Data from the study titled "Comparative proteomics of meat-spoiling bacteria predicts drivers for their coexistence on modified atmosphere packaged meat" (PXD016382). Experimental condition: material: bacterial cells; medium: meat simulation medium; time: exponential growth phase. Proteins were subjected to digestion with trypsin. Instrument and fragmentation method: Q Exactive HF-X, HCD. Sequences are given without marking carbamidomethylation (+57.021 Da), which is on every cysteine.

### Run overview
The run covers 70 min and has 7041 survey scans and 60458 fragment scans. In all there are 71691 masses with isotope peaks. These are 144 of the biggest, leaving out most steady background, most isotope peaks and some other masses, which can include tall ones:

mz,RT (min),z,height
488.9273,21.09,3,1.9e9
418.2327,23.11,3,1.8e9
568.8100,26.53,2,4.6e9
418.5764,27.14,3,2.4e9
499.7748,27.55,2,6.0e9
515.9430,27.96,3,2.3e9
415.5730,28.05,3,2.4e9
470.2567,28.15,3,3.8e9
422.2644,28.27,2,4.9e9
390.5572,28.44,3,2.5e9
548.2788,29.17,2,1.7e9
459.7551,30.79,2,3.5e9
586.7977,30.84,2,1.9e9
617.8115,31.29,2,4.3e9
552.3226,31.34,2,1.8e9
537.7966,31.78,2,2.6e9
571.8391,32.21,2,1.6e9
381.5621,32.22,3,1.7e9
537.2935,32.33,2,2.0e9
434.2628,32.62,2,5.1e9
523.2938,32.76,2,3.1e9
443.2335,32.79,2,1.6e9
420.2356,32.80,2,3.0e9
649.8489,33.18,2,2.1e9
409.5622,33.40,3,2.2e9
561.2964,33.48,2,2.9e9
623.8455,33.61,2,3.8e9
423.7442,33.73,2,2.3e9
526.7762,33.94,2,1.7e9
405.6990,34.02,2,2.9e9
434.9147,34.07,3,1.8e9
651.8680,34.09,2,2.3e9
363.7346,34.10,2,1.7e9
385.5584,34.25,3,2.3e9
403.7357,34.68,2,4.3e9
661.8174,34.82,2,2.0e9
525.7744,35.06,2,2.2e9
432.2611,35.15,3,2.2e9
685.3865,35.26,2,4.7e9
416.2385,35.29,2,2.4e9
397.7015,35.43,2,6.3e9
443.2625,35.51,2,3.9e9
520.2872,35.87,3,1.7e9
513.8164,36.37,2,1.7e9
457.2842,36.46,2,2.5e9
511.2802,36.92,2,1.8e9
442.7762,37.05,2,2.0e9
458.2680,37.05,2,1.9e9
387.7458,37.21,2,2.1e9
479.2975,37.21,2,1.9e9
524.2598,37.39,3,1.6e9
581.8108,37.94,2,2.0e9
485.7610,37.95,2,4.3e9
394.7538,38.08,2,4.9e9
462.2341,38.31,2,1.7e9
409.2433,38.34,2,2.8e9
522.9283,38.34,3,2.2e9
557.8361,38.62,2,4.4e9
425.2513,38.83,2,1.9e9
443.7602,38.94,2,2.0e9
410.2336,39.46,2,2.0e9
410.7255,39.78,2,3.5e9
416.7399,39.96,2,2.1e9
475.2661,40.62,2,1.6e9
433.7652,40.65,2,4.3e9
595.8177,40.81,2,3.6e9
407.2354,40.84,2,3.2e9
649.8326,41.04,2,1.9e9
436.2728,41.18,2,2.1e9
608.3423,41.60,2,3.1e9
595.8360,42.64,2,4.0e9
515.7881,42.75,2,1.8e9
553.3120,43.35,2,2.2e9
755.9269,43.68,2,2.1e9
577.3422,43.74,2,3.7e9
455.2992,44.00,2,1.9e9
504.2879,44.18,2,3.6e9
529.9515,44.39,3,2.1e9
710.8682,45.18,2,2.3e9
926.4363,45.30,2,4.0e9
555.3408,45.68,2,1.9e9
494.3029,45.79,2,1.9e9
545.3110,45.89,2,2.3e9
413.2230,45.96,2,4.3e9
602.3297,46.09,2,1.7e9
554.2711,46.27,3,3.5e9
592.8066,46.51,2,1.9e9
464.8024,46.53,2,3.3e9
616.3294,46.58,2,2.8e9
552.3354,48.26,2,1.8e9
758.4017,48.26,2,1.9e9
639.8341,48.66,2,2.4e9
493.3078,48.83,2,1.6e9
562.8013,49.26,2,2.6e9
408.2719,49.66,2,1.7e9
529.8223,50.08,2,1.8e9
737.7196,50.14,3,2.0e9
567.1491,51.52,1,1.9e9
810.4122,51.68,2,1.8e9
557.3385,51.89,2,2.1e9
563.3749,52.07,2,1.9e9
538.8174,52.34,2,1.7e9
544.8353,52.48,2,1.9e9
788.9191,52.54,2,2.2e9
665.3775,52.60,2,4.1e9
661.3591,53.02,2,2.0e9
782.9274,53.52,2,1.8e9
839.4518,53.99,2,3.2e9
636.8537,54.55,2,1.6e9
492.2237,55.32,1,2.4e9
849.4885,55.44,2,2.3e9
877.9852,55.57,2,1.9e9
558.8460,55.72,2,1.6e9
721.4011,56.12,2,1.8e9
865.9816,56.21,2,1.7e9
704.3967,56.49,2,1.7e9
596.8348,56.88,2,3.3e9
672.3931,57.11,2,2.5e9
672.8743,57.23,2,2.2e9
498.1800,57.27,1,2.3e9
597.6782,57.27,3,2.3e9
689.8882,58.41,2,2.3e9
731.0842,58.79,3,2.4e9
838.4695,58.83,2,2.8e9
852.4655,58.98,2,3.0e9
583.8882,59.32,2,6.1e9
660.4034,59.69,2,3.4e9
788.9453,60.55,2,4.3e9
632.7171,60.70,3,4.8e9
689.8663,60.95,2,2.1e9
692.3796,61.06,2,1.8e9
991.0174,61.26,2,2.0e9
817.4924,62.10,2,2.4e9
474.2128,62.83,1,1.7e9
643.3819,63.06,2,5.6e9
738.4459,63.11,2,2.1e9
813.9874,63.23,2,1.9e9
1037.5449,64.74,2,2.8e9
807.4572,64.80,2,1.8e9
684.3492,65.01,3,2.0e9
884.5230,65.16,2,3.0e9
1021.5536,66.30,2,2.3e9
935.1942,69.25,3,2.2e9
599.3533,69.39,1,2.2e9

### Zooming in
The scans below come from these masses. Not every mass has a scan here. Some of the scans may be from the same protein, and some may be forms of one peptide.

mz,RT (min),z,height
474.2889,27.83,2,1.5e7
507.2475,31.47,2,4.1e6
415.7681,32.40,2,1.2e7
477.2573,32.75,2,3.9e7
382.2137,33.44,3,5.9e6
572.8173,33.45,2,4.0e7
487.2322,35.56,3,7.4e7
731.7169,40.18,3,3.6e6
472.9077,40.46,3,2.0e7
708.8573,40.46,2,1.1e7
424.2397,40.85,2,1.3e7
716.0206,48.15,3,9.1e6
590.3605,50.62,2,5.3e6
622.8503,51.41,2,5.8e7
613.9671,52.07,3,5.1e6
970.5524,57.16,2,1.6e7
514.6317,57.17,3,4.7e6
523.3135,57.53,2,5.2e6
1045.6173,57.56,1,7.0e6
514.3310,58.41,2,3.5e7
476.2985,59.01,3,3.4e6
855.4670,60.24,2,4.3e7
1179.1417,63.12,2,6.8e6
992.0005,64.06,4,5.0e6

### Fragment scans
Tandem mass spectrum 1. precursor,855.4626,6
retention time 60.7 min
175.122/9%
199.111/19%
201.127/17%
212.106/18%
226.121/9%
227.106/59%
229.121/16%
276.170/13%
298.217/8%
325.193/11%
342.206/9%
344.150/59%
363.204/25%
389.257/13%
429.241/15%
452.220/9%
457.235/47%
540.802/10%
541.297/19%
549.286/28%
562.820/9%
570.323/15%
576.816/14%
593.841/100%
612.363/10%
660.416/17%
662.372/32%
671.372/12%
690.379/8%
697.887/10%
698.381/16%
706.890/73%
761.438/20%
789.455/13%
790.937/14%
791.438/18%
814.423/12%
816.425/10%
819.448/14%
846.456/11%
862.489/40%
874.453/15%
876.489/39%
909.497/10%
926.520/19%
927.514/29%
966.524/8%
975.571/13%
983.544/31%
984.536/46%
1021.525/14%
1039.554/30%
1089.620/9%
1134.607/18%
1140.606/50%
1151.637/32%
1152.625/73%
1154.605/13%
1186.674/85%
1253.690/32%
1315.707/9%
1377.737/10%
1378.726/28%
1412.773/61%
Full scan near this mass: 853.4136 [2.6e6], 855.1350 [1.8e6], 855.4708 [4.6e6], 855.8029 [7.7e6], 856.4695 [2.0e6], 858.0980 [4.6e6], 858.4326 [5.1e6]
Marked peaks: -
Proposed peptide: none found

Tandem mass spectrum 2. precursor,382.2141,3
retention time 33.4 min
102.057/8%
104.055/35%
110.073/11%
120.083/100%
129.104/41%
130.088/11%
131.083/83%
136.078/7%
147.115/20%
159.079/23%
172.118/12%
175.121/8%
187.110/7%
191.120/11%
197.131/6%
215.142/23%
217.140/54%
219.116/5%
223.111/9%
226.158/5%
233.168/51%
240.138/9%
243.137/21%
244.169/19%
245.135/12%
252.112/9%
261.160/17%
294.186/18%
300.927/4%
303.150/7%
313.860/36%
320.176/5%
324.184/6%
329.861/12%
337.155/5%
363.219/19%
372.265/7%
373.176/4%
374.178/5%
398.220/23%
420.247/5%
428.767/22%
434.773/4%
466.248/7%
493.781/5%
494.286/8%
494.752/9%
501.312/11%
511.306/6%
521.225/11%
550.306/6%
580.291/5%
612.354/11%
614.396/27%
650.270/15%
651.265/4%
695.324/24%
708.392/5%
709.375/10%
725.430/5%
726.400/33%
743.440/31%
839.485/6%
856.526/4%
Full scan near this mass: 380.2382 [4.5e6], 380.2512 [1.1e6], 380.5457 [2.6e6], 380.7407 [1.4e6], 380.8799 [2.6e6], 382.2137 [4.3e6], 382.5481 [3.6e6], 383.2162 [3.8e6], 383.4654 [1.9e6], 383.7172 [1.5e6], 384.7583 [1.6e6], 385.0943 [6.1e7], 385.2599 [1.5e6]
Marked peaks:
147.115  y1 +K
261.160  y2 +N
131.083  y2++
398.220  y3 +H
511.306  y4 +I
612.354  y5 +T
726.400  y6 +N
839.485  y7 +I
420.247  y7++
493.781  y8++ +F
159.079  b2 +SA
129.104  y1-H2O
130.088  y1-NH3
708.392  y6-H2O
709.375  y6-NH3
466.248  internal NTIH
110.073  imm H
120.083  imm F
Proposed peptide: SAFINTIHNK
Estimated probability: 0.99
Source protein: tRNA N6-adenosine threonylcarbamoyltransferase (tsaD, A0A1D2LWQ3)

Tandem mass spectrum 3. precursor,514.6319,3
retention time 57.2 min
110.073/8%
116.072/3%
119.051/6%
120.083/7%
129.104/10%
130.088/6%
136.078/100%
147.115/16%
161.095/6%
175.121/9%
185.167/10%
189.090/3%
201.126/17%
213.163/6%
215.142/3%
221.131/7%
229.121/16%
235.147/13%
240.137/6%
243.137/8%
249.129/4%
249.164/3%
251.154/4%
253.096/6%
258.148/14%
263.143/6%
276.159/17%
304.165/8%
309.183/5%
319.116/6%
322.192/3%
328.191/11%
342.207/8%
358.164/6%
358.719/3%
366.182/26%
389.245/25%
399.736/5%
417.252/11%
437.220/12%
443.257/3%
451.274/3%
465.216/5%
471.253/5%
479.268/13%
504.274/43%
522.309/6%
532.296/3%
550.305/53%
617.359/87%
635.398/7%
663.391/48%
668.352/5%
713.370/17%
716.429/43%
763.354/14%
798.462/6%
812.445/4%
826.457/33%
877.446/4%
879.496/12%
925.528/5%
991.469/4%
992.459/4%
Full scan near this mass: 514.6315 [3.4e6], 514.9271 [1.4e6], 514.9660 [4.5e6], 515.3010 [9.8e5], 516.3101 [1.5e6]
Marked peaks:
147.115  y1 +K
276.159  y2 +E
389.245  y3 +L
504.274  y4 +D
617.359  y5 +L
309.183  y5++
716.429  y6 +V
358.719  y6++
879.496  y7 +Y
229.121  b2 +ID
366.182  b3 +H
479.268  b4 +I
240.137  b4++
550.305  b5 +A
663.391  b6 +L
826.457  b7 +Y
925.528  b8 +V
129.104  y1-H2O
130.088  y1-NH3
258.148  y2-H2O
532.296  b5-H2O
201.126  a2
451.274  a4
522.309  a5
635.398  a6
798.462  a7
185.167  internal VL-CO
213.163  internal VL
215.142  internal LE-CO
235.147  internal YV-CO
243.137  internal LE
251.154  internal HI
253.096  internal DH
263.143  internal YV
322.192  internal HIA
328.191  internal VLD
342.207  internal LDL
358.164  internal DLE
437.220  internal DHIA
471.253  internal LDLE
110.073  imm H
136.078  imm Y
Proposed peptide: IDHIALYVLDLEK
Estimated probability: 0.99
Source protein: Glyoxalase (yyaH, A0A1D2LC77)

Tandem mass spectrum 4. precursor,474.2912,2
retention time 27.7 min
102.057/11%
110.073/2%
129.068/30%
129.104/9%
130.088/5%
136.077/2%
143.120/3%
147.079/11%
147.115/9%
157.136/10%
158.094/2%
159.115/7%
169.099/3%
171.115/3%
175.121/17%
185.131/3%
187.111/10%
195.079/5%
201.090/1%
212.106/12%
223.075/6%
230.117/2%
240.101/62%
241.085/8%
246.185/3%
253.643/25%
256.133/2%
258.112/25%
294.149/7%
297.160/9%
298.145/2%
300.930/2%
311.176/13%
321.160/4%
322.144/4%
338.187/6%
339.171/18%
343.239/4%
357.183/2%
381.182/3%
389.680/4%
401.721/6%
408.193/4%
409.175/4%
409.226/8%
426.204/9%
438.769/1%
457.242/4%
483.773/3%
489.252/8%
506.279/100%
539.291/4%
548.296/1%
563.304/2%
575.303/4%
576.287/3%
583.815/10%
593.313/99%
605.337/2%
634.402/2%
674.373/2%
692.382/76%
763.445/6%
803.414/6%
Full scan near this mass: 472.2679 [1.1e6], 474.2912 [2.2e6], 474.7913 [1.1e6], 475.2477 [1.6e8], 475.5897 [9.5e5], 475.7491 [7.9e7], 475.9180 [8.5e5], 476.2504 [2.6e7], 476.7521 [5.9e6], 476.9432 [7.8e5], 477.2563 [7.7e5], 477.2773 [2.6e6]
Marked peaks:
147.115  y1 +K
246.185  y2 +V
343.239  y3 +P
634.402  y5 +KY
763.445  y6 +E
438.769  y7++ +L
185.131  b2 +AL
605.337  b5 +EKY
129.104  y1-H2O
130.088  y1-NH3
157.136  a2
102.057  imm E
136.077  imm Y
Proposed peptide: ALEKYPVK
Estimated probability: 0.90
Source protein: tRNA N6-adenosine threonylcarbamoyltransferase (tsaD, A0A1D2LWQ3)

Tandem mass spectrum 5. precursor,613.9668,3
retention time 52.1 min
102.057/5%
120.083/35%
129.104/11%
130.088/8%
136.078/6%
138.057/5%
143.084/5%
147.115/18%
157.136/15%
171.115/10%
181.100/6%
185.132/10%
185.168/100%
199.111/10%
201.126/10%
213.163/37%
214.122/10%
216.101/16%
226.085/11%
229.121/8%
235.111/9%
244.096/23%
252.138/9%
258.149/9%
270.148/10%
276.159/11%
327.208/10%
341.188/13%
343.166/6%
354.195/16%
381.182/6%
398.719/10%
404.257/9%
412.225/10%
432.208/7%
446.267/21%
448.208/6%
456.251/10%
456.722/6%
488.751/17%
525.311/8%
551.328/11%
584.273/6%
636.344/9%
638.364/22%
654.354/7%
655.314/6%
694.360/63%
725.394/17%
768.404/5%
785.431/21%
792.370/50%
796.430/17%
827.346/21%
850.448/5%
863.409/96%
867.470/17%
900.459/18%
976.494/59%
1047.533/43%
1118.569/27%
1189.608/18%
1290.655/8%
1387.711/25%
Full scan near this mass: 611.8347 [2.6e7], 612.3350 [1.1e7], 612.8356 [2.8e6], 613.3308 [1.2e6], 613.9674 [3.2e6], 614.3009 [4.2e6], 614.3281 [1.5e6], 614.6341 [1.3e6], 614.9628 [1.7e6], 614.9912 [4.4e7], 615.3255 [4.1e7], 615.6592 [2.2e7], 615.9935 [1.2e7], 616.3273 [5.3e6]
Marked peaks:
147.115  y1 +K
404.257  y4 +SGL
551.328  y5 +F
638.364  y6 +S
785.431  y7 +F
900.459  y8 +D
827.346  b7
129.104  y1-H2O
130.088  y1-NH3
768.404  y7-NH3
102.057  imm E
120.083  imm F
Proposed peptide: AM[+15.9949]LHEDNLDFSFSGLK
Estimated probability: 0.90
Source protein: tRNA N6-adenosine threonylcarbamoyltransferase (tsaD, A0A1D2LWQ3)

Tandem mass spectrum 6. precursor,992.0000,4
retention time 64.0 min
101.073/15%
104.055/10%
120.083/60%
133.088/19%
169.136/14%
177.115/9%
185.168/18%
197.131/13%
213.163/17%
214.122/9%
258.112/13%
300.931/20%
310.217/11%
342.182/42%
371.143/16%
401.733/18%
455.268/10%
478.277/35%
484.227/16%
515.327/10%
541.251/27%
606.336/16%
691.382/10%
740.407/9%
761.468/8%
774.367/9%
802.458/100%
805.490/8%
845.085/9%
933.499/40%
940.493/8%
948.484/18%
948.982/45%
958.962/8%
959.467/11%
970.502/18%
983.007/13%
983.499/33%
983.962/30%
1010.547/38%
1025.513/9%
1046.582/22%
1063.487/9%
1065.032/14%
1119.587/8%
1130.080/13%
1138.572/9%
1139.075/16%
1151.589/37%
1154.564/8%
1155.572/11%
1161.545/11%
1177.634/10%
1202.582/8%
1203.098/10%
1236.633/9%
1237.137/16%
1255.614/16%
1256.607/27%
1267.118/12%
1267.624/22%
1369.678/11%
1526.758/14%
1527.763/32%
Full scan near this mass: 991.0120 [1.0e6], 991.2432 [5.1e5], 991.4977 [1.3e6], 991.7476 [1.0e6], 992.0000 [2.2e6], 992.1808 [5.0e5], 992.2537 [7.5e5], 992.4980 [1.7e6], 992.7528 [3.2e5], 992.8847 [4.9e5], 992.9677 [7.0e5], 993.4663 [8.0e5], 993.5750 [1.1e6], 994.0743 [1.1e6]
Marked peaks:
478.277  y4
606.336  y6 +GA
802.458  y8 +PV
401.733  y8++
933.499  y9 +M
1046.582  y10 +I
1177.634  y11 +M
213.163  b2 +VL
310.217  b3 +P
185.168  a2
101.073  imm Q
104.055  imm M
120.083  imm F
Proposed peptide: VLPTPM[+15.9949]M[+15.9949]NIINGGSHADNKVDFQEFMIMPVGAPSFK
Estimated probability: 0.55
Source protein: Enolase (eno, A0A2R7ZY60, Carnobacterium divergens), if the peptide is right
Likely interfering peptide: VNQIGTLTETFDAIEMAK [z=2] - b2 214.122, b3 342.182, b4 455.268, y9 1025.513, y10 1154.564, y11 1255.614, y14 1526.758

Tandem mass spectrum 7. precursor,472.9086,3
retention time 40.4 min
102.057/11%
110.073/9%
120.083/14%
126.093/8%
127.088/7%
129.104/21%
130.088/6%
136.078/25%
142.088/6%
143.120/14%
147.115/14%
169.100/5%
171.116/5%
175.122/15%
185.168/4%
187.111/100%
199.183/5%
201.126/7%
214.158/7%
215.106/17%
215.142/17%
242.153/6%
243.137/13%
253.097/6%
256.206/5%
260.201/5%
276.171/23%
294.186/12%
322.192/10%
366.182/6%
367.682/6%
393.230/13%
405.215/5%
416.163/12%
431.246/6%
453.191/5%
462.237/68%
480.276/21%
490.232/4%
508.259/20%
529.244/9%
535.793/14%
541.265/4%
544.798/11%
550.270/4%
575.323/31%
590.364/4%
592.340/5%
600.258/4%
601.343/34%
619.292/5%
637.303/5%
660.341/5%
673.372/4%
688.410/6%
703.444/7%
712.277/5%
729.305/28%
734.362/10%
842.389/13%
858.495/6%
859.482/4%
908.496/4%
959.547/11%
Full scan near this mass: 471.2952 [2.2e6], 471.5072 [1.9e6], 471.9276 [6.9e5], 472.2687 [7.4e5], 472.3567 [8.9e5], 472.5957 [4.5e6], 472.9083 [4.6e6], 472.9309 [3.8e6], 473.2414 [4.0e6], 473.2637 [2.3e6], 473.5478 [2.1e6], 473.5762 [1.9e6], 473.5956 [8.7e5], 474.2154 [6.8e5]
Marked peaks:
175.122  y1 +R
276.171  y2 +T
405.215  y3 +E
462.237  y4 +G
575.323  y5 +I
688.410  y6 +I
453.191  b4
600.258  b5 +F
729.305  b6 +E
842.389  b7 +I
712.277  b6-NH3
102.057  imm E
110.073  imm H
120.083  imm F
Proposed peptide: NNHSFEIIGETR
Estimated probability: 0.99
Source protein: tRNA N6-adenosine threonylcarbamoyltransferase (tsaD, A0A1D2LWQ3)
Likely interfering peptide: DVLETGKEIHFK [z=3] - y1 147.115, b2 215.106, y2 294.186, y3 431.246, y5 673.372, y7 858.495, y8 959.547

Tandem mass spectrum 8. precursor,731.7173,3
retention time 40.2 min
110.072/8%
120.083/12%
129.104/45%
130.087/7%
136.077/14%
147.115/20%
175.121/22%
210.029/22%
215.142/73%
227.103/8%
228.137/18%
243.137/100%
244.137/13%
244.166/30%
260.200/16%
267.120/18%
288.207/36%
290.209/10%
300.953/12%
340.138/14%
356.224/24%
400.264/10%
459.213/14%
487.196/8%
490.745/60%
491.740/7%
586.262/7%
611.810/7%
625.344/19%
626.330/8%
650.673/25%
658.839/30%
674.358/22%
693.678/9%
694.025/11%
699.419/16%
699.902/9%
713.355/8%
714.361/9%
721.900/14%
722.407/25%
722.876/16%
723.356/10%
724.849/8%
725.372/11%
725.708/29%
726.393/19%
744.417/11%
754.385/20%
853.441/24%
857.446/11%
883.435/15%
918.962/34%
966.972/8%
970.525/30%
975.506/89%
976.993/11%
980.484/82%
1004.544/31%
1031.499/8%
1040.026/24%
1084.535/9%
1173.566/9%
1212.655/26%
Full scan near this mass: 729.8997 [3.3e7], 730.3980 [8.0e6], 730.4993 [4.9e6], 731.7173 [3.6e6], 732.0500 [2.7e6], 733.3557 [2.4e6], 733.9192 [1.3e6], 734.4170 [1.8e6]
Marked peaks:
175.121  y1 +R
625.344  y5
754.385  y6 +E
883.435  y7 +E
980.484  y8 +P
490.745  y8++
611.810  y10++ +NK
853.441  y14++
918.962  y15++ +M
975.506  y16++ +L
650.673  y16+++
1040.026  y17++ +E
243.137  b2 +LE
356.224  b3 +L
744.417  b6 +MTR
970.525  b8 +PE
1212.655  b10 +NK
215.142  a2
725.372  parent-H2O+++
725.708  parent-NH3+++
136.077  imm Y
Proposed peptide: LELMTRPENKPEESSLYR with an M+1 precursor
Estimated probability: 0.99
Source protein: Glyoxalase (yyaH, A0A1D2LC77)

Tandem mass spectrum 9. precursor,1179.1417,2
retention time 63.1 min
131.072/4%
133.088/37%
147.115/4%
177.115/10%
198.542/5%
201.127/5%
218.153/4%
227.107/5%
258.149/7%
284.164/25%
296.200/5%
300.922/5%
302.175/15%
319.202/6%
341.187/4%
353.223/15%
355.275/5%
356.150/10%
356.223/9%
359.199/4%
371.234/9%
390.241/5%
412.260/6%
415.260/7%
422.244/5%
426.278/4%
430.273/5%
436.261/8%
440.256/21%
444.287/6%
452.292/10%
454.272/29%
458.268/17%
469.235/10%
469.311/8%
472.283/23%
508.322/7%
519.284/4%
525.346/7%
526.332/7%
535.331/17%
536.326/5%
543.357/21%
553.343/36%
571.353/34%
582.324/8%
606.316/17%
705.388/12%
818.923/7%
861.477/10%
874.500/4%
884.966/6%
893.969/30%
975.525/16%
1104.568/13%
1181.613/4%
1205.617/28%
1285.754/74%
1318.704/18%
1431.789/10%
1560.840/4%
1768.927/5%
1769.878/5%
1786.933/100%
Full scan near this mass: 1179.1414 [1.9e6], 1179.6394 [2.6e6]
Marked peaks:
147.115  y1 +K
218.153  y2 +A
319.202  y3 +T
390.241  y4 +A
519.284  y5 +E
606.316  y6 +S
705.388  y7 +V
861.477  y9 +GV
975.525  y10 +N
1104.568  y11 +E
1205.617  y12 +T
1318.704  y13 +L
1431.789  y14 +L
1560.840  y15 +E
1786.933  y17 +PE
893.969  y17++
302.175  b3 +TSL
415.260  b4 +L
472.283  b5 +G
571.353  b6 +V
201.127  y2-NH3
1768.927  y17-H2O
884.966  y17-H2O++
284.164  b3-H2O
454.272  b5-H2O
553.343  b6-H2O
444.287  a5
543.357  a6
227.107  internal PE
356.150  internal PEE
356.223  internal ELL
371.234  internal SLLG
469.235  internal PEEL
582.324  internal PEELL
Proposed peptide: TSLLGVPEELLTENGVVSEATAK
Estimated probability: 0.99
Source protein: Putative competence-damage inducible protein (cinA, A0A1D2L7N7)

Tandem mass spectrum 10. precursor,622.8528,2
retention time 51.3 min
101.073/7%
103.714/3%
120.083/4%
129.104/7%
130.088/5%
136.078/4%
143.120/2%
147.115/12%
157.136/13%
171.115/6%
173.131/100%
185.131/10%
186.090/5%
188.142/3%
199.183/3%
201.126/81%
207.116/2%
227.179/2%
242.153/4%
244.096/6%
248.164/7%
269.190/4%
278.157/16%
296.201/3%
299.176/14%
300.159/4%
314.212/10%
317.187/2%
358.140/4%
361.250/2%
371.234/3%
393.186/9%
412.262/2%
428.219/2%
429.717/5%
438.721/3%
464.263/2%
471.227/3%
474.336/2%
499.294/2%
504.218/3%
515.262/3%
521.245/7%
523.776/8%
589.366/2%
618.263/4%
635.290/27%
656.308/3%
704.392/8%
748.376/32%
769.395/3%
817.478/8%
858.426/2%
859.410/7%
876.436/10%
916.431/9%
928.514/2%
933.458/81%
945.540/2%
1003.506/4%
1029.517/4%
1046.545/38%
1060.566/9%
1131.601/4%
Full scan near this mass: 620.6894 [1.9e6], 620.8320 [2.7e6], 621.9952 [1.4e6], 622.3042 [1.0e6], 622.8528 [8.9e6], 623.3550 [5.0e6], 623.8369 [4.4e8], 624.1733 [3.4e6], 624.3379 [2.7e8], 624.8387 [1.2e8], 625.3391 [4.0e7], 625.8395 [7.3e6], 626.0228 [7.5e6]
Marked peaks:
147.115  y1 +K
248.164  y2 +T
361.250  y3 +I
474.336  y4 +L
589.366  y5 +D
704.392  y6 +D
817.478  y7 +L
945.540  y8 +Q
1060.566  y9 +D
1131.601  y10 +A
185.131  b2 +LA
300.159  b3 +D
428.219  b4 +Q
129.104  y1-H2O
130.088  y1-NH3
928.514  y8-NH3
464.263  y8-H2O++
157.136  a2
101.073  imm Q
Proposed peptide: LADQLDDLITK
Estimated probability: 0.90
Source protein: Putative competence-damage inducible protein (cinA, A0A1D2L7N7)
Likely interfering peptide: SLLGQLNQDMK [z=2] - b2 201.126, y2 278.157, b3 314.212, b4 371.234, y3 393.186, b5 499.294, y4 521.245, y5 635.290, y6 748.376, y7 876.436, y8 933.458, y9 1046.545

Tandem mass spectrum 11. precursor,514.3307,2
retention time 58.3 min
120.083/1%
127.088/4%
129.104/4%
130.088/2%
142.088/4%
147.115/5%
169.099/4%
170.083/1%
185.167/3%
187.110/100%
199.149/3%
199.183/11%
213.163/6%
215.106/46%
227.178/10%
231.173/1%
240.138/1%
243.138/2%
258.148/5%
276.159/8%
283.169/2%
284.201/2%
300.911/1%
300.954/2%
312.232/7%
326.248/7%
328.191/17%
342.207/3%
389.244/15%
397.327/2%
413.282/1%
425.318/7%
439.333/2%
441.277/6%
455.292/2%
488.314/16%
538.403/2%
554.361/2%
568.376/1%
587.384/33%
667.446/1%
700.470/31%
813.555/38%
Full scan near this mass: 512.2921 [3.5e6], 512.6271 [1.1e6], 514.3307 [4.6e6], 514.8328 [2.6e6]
Marked peaks:
147.115  y1 +K
276.159  y2 +E
389.244  y3 +L
488.314  y4 +V
587.384  y5 +V
700.470  y6 +L
813.555  y7 +L
215.106  b2 +DV
328.191  b3 +L
441.277  b4 +L
129.104  y1-H2O
130.088  y1-NH3
258.148  y2-H2O
187.110  a2
413.282  a4
185.167  internal VL-CO
199.149  internal VV
199.183  internal LL-CO
213.163  internal VL
227.178  internal LL
243.138  internal LE
312.232  internal LVV
326.248  internal VLL
342.207  internal VLE
425.318  internal VLLV
Proposed peptide: DVLLVVLEK
Estimated probability: 0.99
Source protein: Segregation and condensation protein B (scpB, A0A1D2KAI4)

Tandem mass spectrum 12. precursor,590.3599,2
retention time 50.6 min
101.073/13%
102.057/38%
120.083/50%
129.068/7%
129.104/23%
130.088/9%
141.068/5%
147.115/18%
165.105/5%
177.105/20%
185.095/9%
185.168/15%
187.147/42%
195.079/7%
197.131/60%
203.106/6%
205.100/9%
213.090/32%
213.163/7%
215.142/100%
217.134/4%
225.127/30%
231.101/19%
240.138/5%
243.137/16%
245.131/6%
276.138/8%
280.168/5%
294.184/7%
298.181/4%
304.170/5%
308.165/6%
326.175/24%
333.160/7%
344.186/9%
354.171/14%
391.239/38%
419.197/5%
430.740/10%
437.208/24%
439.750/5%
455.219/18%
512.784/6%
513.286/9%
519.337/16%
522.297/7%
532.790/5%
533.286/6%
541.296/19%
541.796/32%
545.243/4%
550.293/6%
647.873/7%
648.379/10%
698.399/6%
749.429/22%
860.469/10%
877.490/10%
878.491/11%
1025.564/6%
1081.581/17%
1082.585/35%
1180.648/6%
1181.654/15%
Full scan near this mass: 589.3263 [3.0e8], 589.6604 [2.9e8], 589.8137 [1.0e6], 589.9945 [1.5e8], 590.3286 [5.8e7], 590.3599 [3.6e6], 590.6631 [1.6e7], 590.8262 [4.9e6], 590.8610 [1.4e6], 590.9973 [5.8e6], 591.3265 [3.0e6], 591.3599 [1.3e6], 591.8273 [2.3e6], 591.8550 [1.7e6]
Marked peaks: -
Proposed peptide: unknown

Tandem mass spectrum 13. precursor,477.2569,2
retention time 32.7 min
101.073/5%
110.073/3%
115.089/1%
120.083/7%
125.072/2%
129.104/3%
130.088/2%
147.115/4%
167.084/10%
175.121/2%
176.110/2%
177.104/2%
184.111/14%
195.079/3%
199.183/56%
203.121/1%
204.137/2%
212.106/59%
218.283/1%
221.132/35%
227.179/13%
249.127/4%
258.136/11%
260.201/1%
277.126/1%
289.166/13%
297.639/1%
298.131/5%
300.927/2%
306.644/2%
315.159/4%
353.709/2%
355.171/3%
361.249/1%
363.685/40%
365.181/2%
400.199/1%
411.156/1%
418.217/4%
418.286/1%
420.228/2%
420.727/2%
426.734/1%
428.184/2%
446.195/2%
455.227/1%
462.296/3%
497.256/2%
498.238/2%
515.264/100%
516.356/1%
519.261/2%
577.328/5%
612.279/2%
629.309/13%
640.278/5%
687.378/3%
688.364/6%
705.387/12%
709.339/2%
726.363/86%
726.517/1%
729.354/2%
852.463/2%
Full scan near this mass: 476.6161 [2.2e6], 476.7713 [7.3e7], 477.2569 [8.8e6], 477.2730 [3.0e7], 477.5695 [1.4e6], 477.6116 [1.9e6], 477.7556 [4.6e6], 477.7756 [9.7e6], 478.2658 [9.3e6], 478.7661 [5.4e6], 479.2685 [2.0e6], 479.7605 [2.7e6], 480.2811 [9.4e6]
Marked peaks:
147.115  y1 +K
260.201  y2 +I
361.249  y3 +T
462.296  y4 +T
577.328  y5 +D
289.166  y5++
705.387  y6 +Q
852.463  y7 +F
426.734  y7++
249.127  b2 +TF
129.104  y1-H2O
130.088  y1-NH3
687.378  y6-H2O
688.364  y6-NH3
418.217  y7-NH3++
221.132  a2
101.073  imm Q
120.083  imm F
Proposed peptide: TFQDTTIK
Estimated probability: 0.99
Source protein: Segregation and condensation protein B (scpB, A0A1D2KAI4)

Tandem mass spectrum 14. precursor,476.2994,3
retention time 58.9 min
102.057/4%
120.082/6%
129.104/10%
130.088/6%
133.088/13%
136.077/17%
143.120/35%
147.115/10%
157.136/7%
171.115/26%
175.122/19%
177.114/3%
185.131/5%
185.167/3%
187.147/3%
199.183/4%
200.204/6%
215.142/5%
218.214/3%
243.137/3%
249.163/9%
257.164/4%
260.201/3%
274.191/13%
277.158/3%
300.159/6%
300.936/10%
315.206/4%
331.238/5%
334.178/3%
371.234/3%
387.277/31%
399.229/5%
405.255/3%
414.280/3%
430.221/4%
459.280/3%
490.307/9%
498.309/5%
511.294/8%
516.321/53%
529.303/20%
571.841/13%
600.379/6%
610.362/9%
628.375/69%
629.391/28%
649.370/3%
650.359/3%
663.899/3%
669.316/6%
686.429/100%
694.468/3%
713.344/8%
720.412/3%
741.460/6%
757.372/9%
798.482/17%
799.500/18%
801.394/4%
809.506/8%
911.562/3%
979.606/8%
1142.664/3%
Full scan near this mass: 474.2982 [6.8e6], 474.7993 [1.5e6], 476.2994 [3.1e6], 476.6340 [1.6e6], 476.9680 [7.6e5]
Marked peaks:
175.122  y1 +R
274.191  y2 +V
387.277  y3 +L
516.321  y4 +E
315.206  y5++ +L
686.429  y6 +G
414.280  b4
529.303  b5 +D
628.375  b6 +V
741.460  b7 +L
371.234  b7++
798.482  b8 +G
911.562  b9 +L
257.164  y2-NH3
498.309  y4-H2O
511.294  b5-H2O
610.362  b6-H2O
600.379  a6
143.120  internal LG-CO
157.136  internal IA-CO
171.115  internal LG
185.131  internal IA
187.147  internal TI-CO
215.142  internal TI
243.137  internal LE
300.159  internal IAD
399.229  internal IADV
102.057  imm E
Proposed peptide: KTIADVLGLELVR
Estimated probability: 0.99
Source protein: Putative competence-damage inducible protein (cinA, A0A1D2L7N7)

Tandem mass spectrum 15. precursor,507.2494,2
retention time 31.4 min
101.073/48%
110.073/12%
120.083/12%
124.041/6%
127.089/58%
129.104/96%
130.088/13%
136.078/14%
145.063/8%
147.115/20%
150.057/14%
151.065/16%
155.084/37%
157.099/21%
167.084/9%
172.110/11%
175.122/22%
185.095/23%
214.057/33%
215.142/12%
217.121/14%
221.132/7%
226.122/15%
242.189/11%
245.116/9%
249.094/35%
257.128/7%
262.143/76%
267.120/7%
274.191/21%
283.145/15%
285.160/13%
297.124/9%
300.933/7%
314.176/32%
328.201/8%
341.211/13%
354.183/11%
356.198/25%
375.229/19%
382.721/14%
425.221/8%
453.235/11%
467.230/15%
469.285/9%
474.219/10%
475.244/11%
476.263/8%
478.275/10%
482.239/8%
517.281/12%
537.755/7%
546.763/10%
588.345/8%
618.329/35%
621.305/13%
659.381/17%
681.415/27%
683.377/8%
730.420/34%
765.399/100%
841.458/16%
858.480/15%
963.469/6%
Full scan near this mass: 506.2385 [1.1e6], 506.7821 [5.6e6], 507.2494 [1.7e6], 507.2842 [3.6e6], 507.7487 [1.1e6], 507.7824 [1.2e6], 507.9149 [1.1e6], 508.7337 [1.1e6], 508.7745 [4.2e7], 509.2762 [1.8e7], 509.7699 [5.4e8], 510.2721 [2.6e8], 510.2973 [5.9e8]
Marked peaks:
175.122  y1 +R
274.191  y2 +V
517.281  y4 +NE
618.329  y5 +T
765.399  y6 +F
249.094  b2 +TM[+15.9949]
185.095  b2-CH4SO
475.244  parent-CH4SO++
120.083  imm F
Proposed peptide: TM[+15.9949]FTNEVR
Estimated probability: 0.98
Source protein: Putative competence-damage inducible protein (cinA, A0A1D2L7N7)

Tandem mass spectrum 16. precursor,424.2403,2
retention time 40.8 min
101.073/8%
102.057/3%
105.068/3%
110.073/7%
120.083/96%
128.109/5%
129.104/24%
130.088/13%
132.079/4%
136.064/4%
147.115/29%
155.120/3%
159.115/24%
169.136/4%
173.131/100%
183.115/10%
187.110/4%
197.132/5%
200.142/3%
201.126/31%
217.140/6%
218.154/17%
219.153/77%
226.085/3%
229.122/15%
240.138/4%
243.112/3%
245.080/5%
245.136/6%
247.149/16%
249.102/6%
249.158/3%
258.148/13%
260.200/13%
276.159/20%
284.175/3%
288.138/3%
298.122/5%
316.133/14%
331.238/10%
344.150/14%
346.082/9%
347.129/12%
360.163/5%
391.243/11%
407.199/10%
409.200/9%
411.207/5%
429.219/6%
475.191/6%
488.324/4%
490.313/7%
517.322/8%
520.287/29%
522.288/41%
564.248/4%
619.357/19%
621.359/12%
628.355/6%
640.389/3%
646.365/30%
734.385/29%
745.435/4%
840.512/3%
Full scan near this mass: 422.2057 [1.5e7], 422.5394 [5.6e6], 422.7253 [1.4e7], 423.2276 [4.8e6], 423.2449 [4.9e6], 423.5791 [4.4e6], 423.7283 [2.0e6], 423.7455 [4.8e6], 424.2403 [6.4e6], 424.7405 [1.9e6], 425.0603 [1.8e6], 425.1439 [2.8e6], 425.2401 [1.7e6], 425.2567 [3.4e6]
Marked peaks:
147.115  y1 +K
260.200  y2 +L
391.243  y3 +M
490.313  y4 +V
619.357  y5 +E
734.385  y6 +D
229.122  b2 +LD
129.104  y1-H2O
130.088  y1-NH3
201.126  a2
102.057  imm E
Proposed peptide: LDEVMLK
Estimated probability: 0.99
Source protein: Transcriptional regulator (yozG, A0A1D2LGH6)
Likely interfering peptide: TVEWIAK [z=2] - y2 218.154, y3 331.238, y4 517.322, y5 646.365, y6 745.435

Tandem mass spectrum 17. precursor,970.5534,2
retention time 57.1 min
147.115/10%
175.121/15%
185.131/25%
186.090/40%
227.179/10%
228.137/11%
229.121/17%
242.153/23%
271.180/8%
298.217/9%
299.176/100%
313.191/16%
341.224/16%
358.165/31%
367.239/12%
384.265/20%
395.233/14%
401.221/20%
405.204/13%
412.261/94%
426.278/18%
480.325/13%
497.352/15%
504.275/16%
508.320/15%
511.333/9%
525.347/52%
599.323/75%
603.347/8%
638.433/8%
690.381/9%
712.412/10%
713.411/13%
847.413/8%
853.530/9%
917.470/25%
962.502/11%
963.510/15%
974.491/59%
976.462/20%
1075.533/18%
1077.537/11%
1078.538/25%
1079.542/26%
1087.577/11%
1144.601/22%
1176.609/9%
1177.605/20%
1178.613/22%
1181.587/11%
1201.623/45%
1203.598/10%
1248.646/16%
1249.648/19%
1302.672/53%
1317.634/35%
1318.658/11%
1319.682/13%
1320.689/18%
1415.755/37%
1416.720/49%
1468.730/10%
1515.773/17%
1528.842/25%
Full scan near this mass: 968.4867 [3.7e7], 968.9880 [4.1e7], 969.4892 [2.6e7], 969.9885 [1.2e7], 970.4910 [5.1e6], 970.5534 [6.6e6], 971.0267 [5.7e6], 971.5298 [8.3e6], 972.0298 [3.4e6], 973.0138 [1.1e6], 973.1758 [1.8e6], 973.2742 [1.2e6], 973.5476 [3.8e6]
Marked peaks:
147.115  y1 +K
917.470  y8
974.491  y9 +G
1087.577  y10 +L
1144.601  y11 +G
1201.623  y12 +G
1302.672  y13 +T
1415.755  y14 +I
1528.842  y15 +I
186.090  b2 +AN
299.176  b3 +L
412.261  b4 +I
525.347  b5 +I
638.433  b6 +I
853.530  b9 +TGG
395.233  b4-NH3
508.320  b5-NH3
271.180  a3
384.265  a4
497.352  a5
227.179  internal LI
228.137  internal NL
229.121  internal DL
341.224  internal NLI
Proposed peptide: ANLIIITGGLGPTQDDLTK
Estimated probability: 0.99
Source protein: Putative competence-damage inducible protein (cinA, A0A1D2L7N7)

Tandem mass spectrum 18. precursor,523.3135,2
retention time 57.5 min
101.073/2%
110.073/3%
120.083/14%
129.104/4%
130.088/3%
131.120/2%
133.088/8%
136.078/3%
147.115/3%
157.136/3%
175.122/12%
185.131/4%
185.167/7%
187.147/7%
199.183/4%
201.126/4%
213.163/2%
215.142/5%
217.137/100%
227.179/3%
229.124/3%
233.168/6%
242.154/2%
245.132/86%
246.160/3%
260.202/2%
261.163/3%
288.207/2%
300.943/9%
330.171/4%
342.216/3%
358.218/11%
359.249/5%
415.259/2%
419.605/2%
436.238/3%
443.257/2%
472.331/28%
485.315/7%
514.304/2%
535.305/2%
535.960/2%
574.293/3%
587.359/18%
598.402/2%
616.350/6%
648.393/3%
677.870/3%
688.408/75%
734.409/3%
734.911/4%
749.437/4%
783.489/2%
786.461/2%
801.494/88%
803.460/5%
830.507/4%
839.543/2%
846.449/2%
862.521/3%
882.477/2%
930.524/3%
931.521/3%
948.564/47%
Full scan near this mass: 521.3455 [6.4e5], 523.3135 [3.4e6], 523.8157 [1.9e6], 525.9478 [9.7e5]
Marked peaks:
175.122  y1 +R
246.160  y2 +A
359.249  y3 +L
472.331  y4 +I
587.359  y5 +D
688.408  y6 +T
801.494  y7 +I
948.564  y8 +F
245.132  b2 +PF
358.218  b3 +I
574.293  b5 +TD
342.216  y3-NH3
783.489  y7-H2O
217.137  a2
514.304  parent-H2O++
157.136  internal LA-CO
185.131  internal LA
187.147  internal IT-CO
199.183  internal IL-CO
201.126  internal DI-CO
215.142  internal IT
227.179  internal IL
229.124  internal DI
233.168  internal FI-CO
261.163  internal FI
330.171  internal ITD
443.257  internal ITDI
120.083  imm F
Proposed peptide: PFITDILAR
Estimated probability: 0.99
Source protein: Enolase (eno, A0A2R7ZY60, Carnobacterium divergens)

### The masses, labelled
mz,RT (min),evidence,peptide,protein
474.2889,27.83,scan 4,ALEKYPVK,tsaD
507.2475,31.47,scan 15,TM[+15.9949]FTNEVR,cinA
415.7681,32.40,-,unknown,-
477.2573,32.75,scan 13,TFQDTTIK,scpB
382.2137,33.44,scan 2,SAFINTIHNK,tsaD
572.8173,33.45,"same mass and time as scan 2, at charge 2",SAFINTIHNK,tsaD
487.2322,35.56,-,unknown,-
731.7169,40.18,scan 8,LELMTRPENKPEESSLYR with an M+1 precursor,yyaH
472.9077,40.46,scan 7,NNHSFEIIGETR,tsaD
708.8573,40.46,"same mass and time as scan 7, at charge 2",NNHSFEIIGETR,tsaD
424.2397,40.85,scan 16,LDEVMLK,yozG
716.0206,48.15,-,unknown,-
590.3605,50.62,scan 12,unknown,-
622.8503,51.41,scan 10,LADQLDDLITK,cinA
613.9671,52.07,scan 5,AM[+15.9949]LHEDNLDFSFSGLK,tsaD
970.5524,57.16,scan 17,ANLIIITGGLGPTQDDLTK,cinA
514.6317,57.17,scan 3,IDHIALYVLDLEK,yyaH
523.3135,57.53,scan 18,PFITDILAR,eno
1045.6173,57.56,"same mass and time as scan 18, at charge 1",PFITDILAR,eno
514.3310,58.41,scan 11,DVLLVVLEK,scpB
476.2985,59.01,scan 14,KTIADVLGLELVR,cinA
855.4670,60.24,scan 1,unknown,-
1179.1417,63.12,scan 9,TSLLGVPEELLTENGVVSEATAK,cinA
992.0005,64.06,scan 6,VLPTPM[+15.9949]M[+15.9949]NIINGGSHADNKVDFQEFMIMPVGAPSFK (uncertain),"eno, if the peptide is right"

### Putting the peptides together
- Scans 2, 4, 5 and 7: 4 peptides of tRNA N6-adenosine threonylcarbamoyltransferase (tsaD, A0A1D2LWQ3). These scans cover residues 150-161, 202-227 and 258-265 of its 340 residues.
- Scans 3 and 8: 2 peptides of Glyoxalase (yyaH, A0A1D2LC77). These scans cover residues 3-15 and 52-69 of its 127 residues.
- Scans 9, 10, 14, 15 and 17: 5 peptides of Putative competence-damage inducible protein (cinA, A0A1D2L7N7). These scans cover residues 60-91, 159-166, 193-203 and 312-334 of its 418 residues.
- Scans 11 and 13: 2 peptides of Segregation and condensation protein B (scpB, A0A1D2KAI4). These scans cover residues 36-44 and 188-195 of its 208 residues.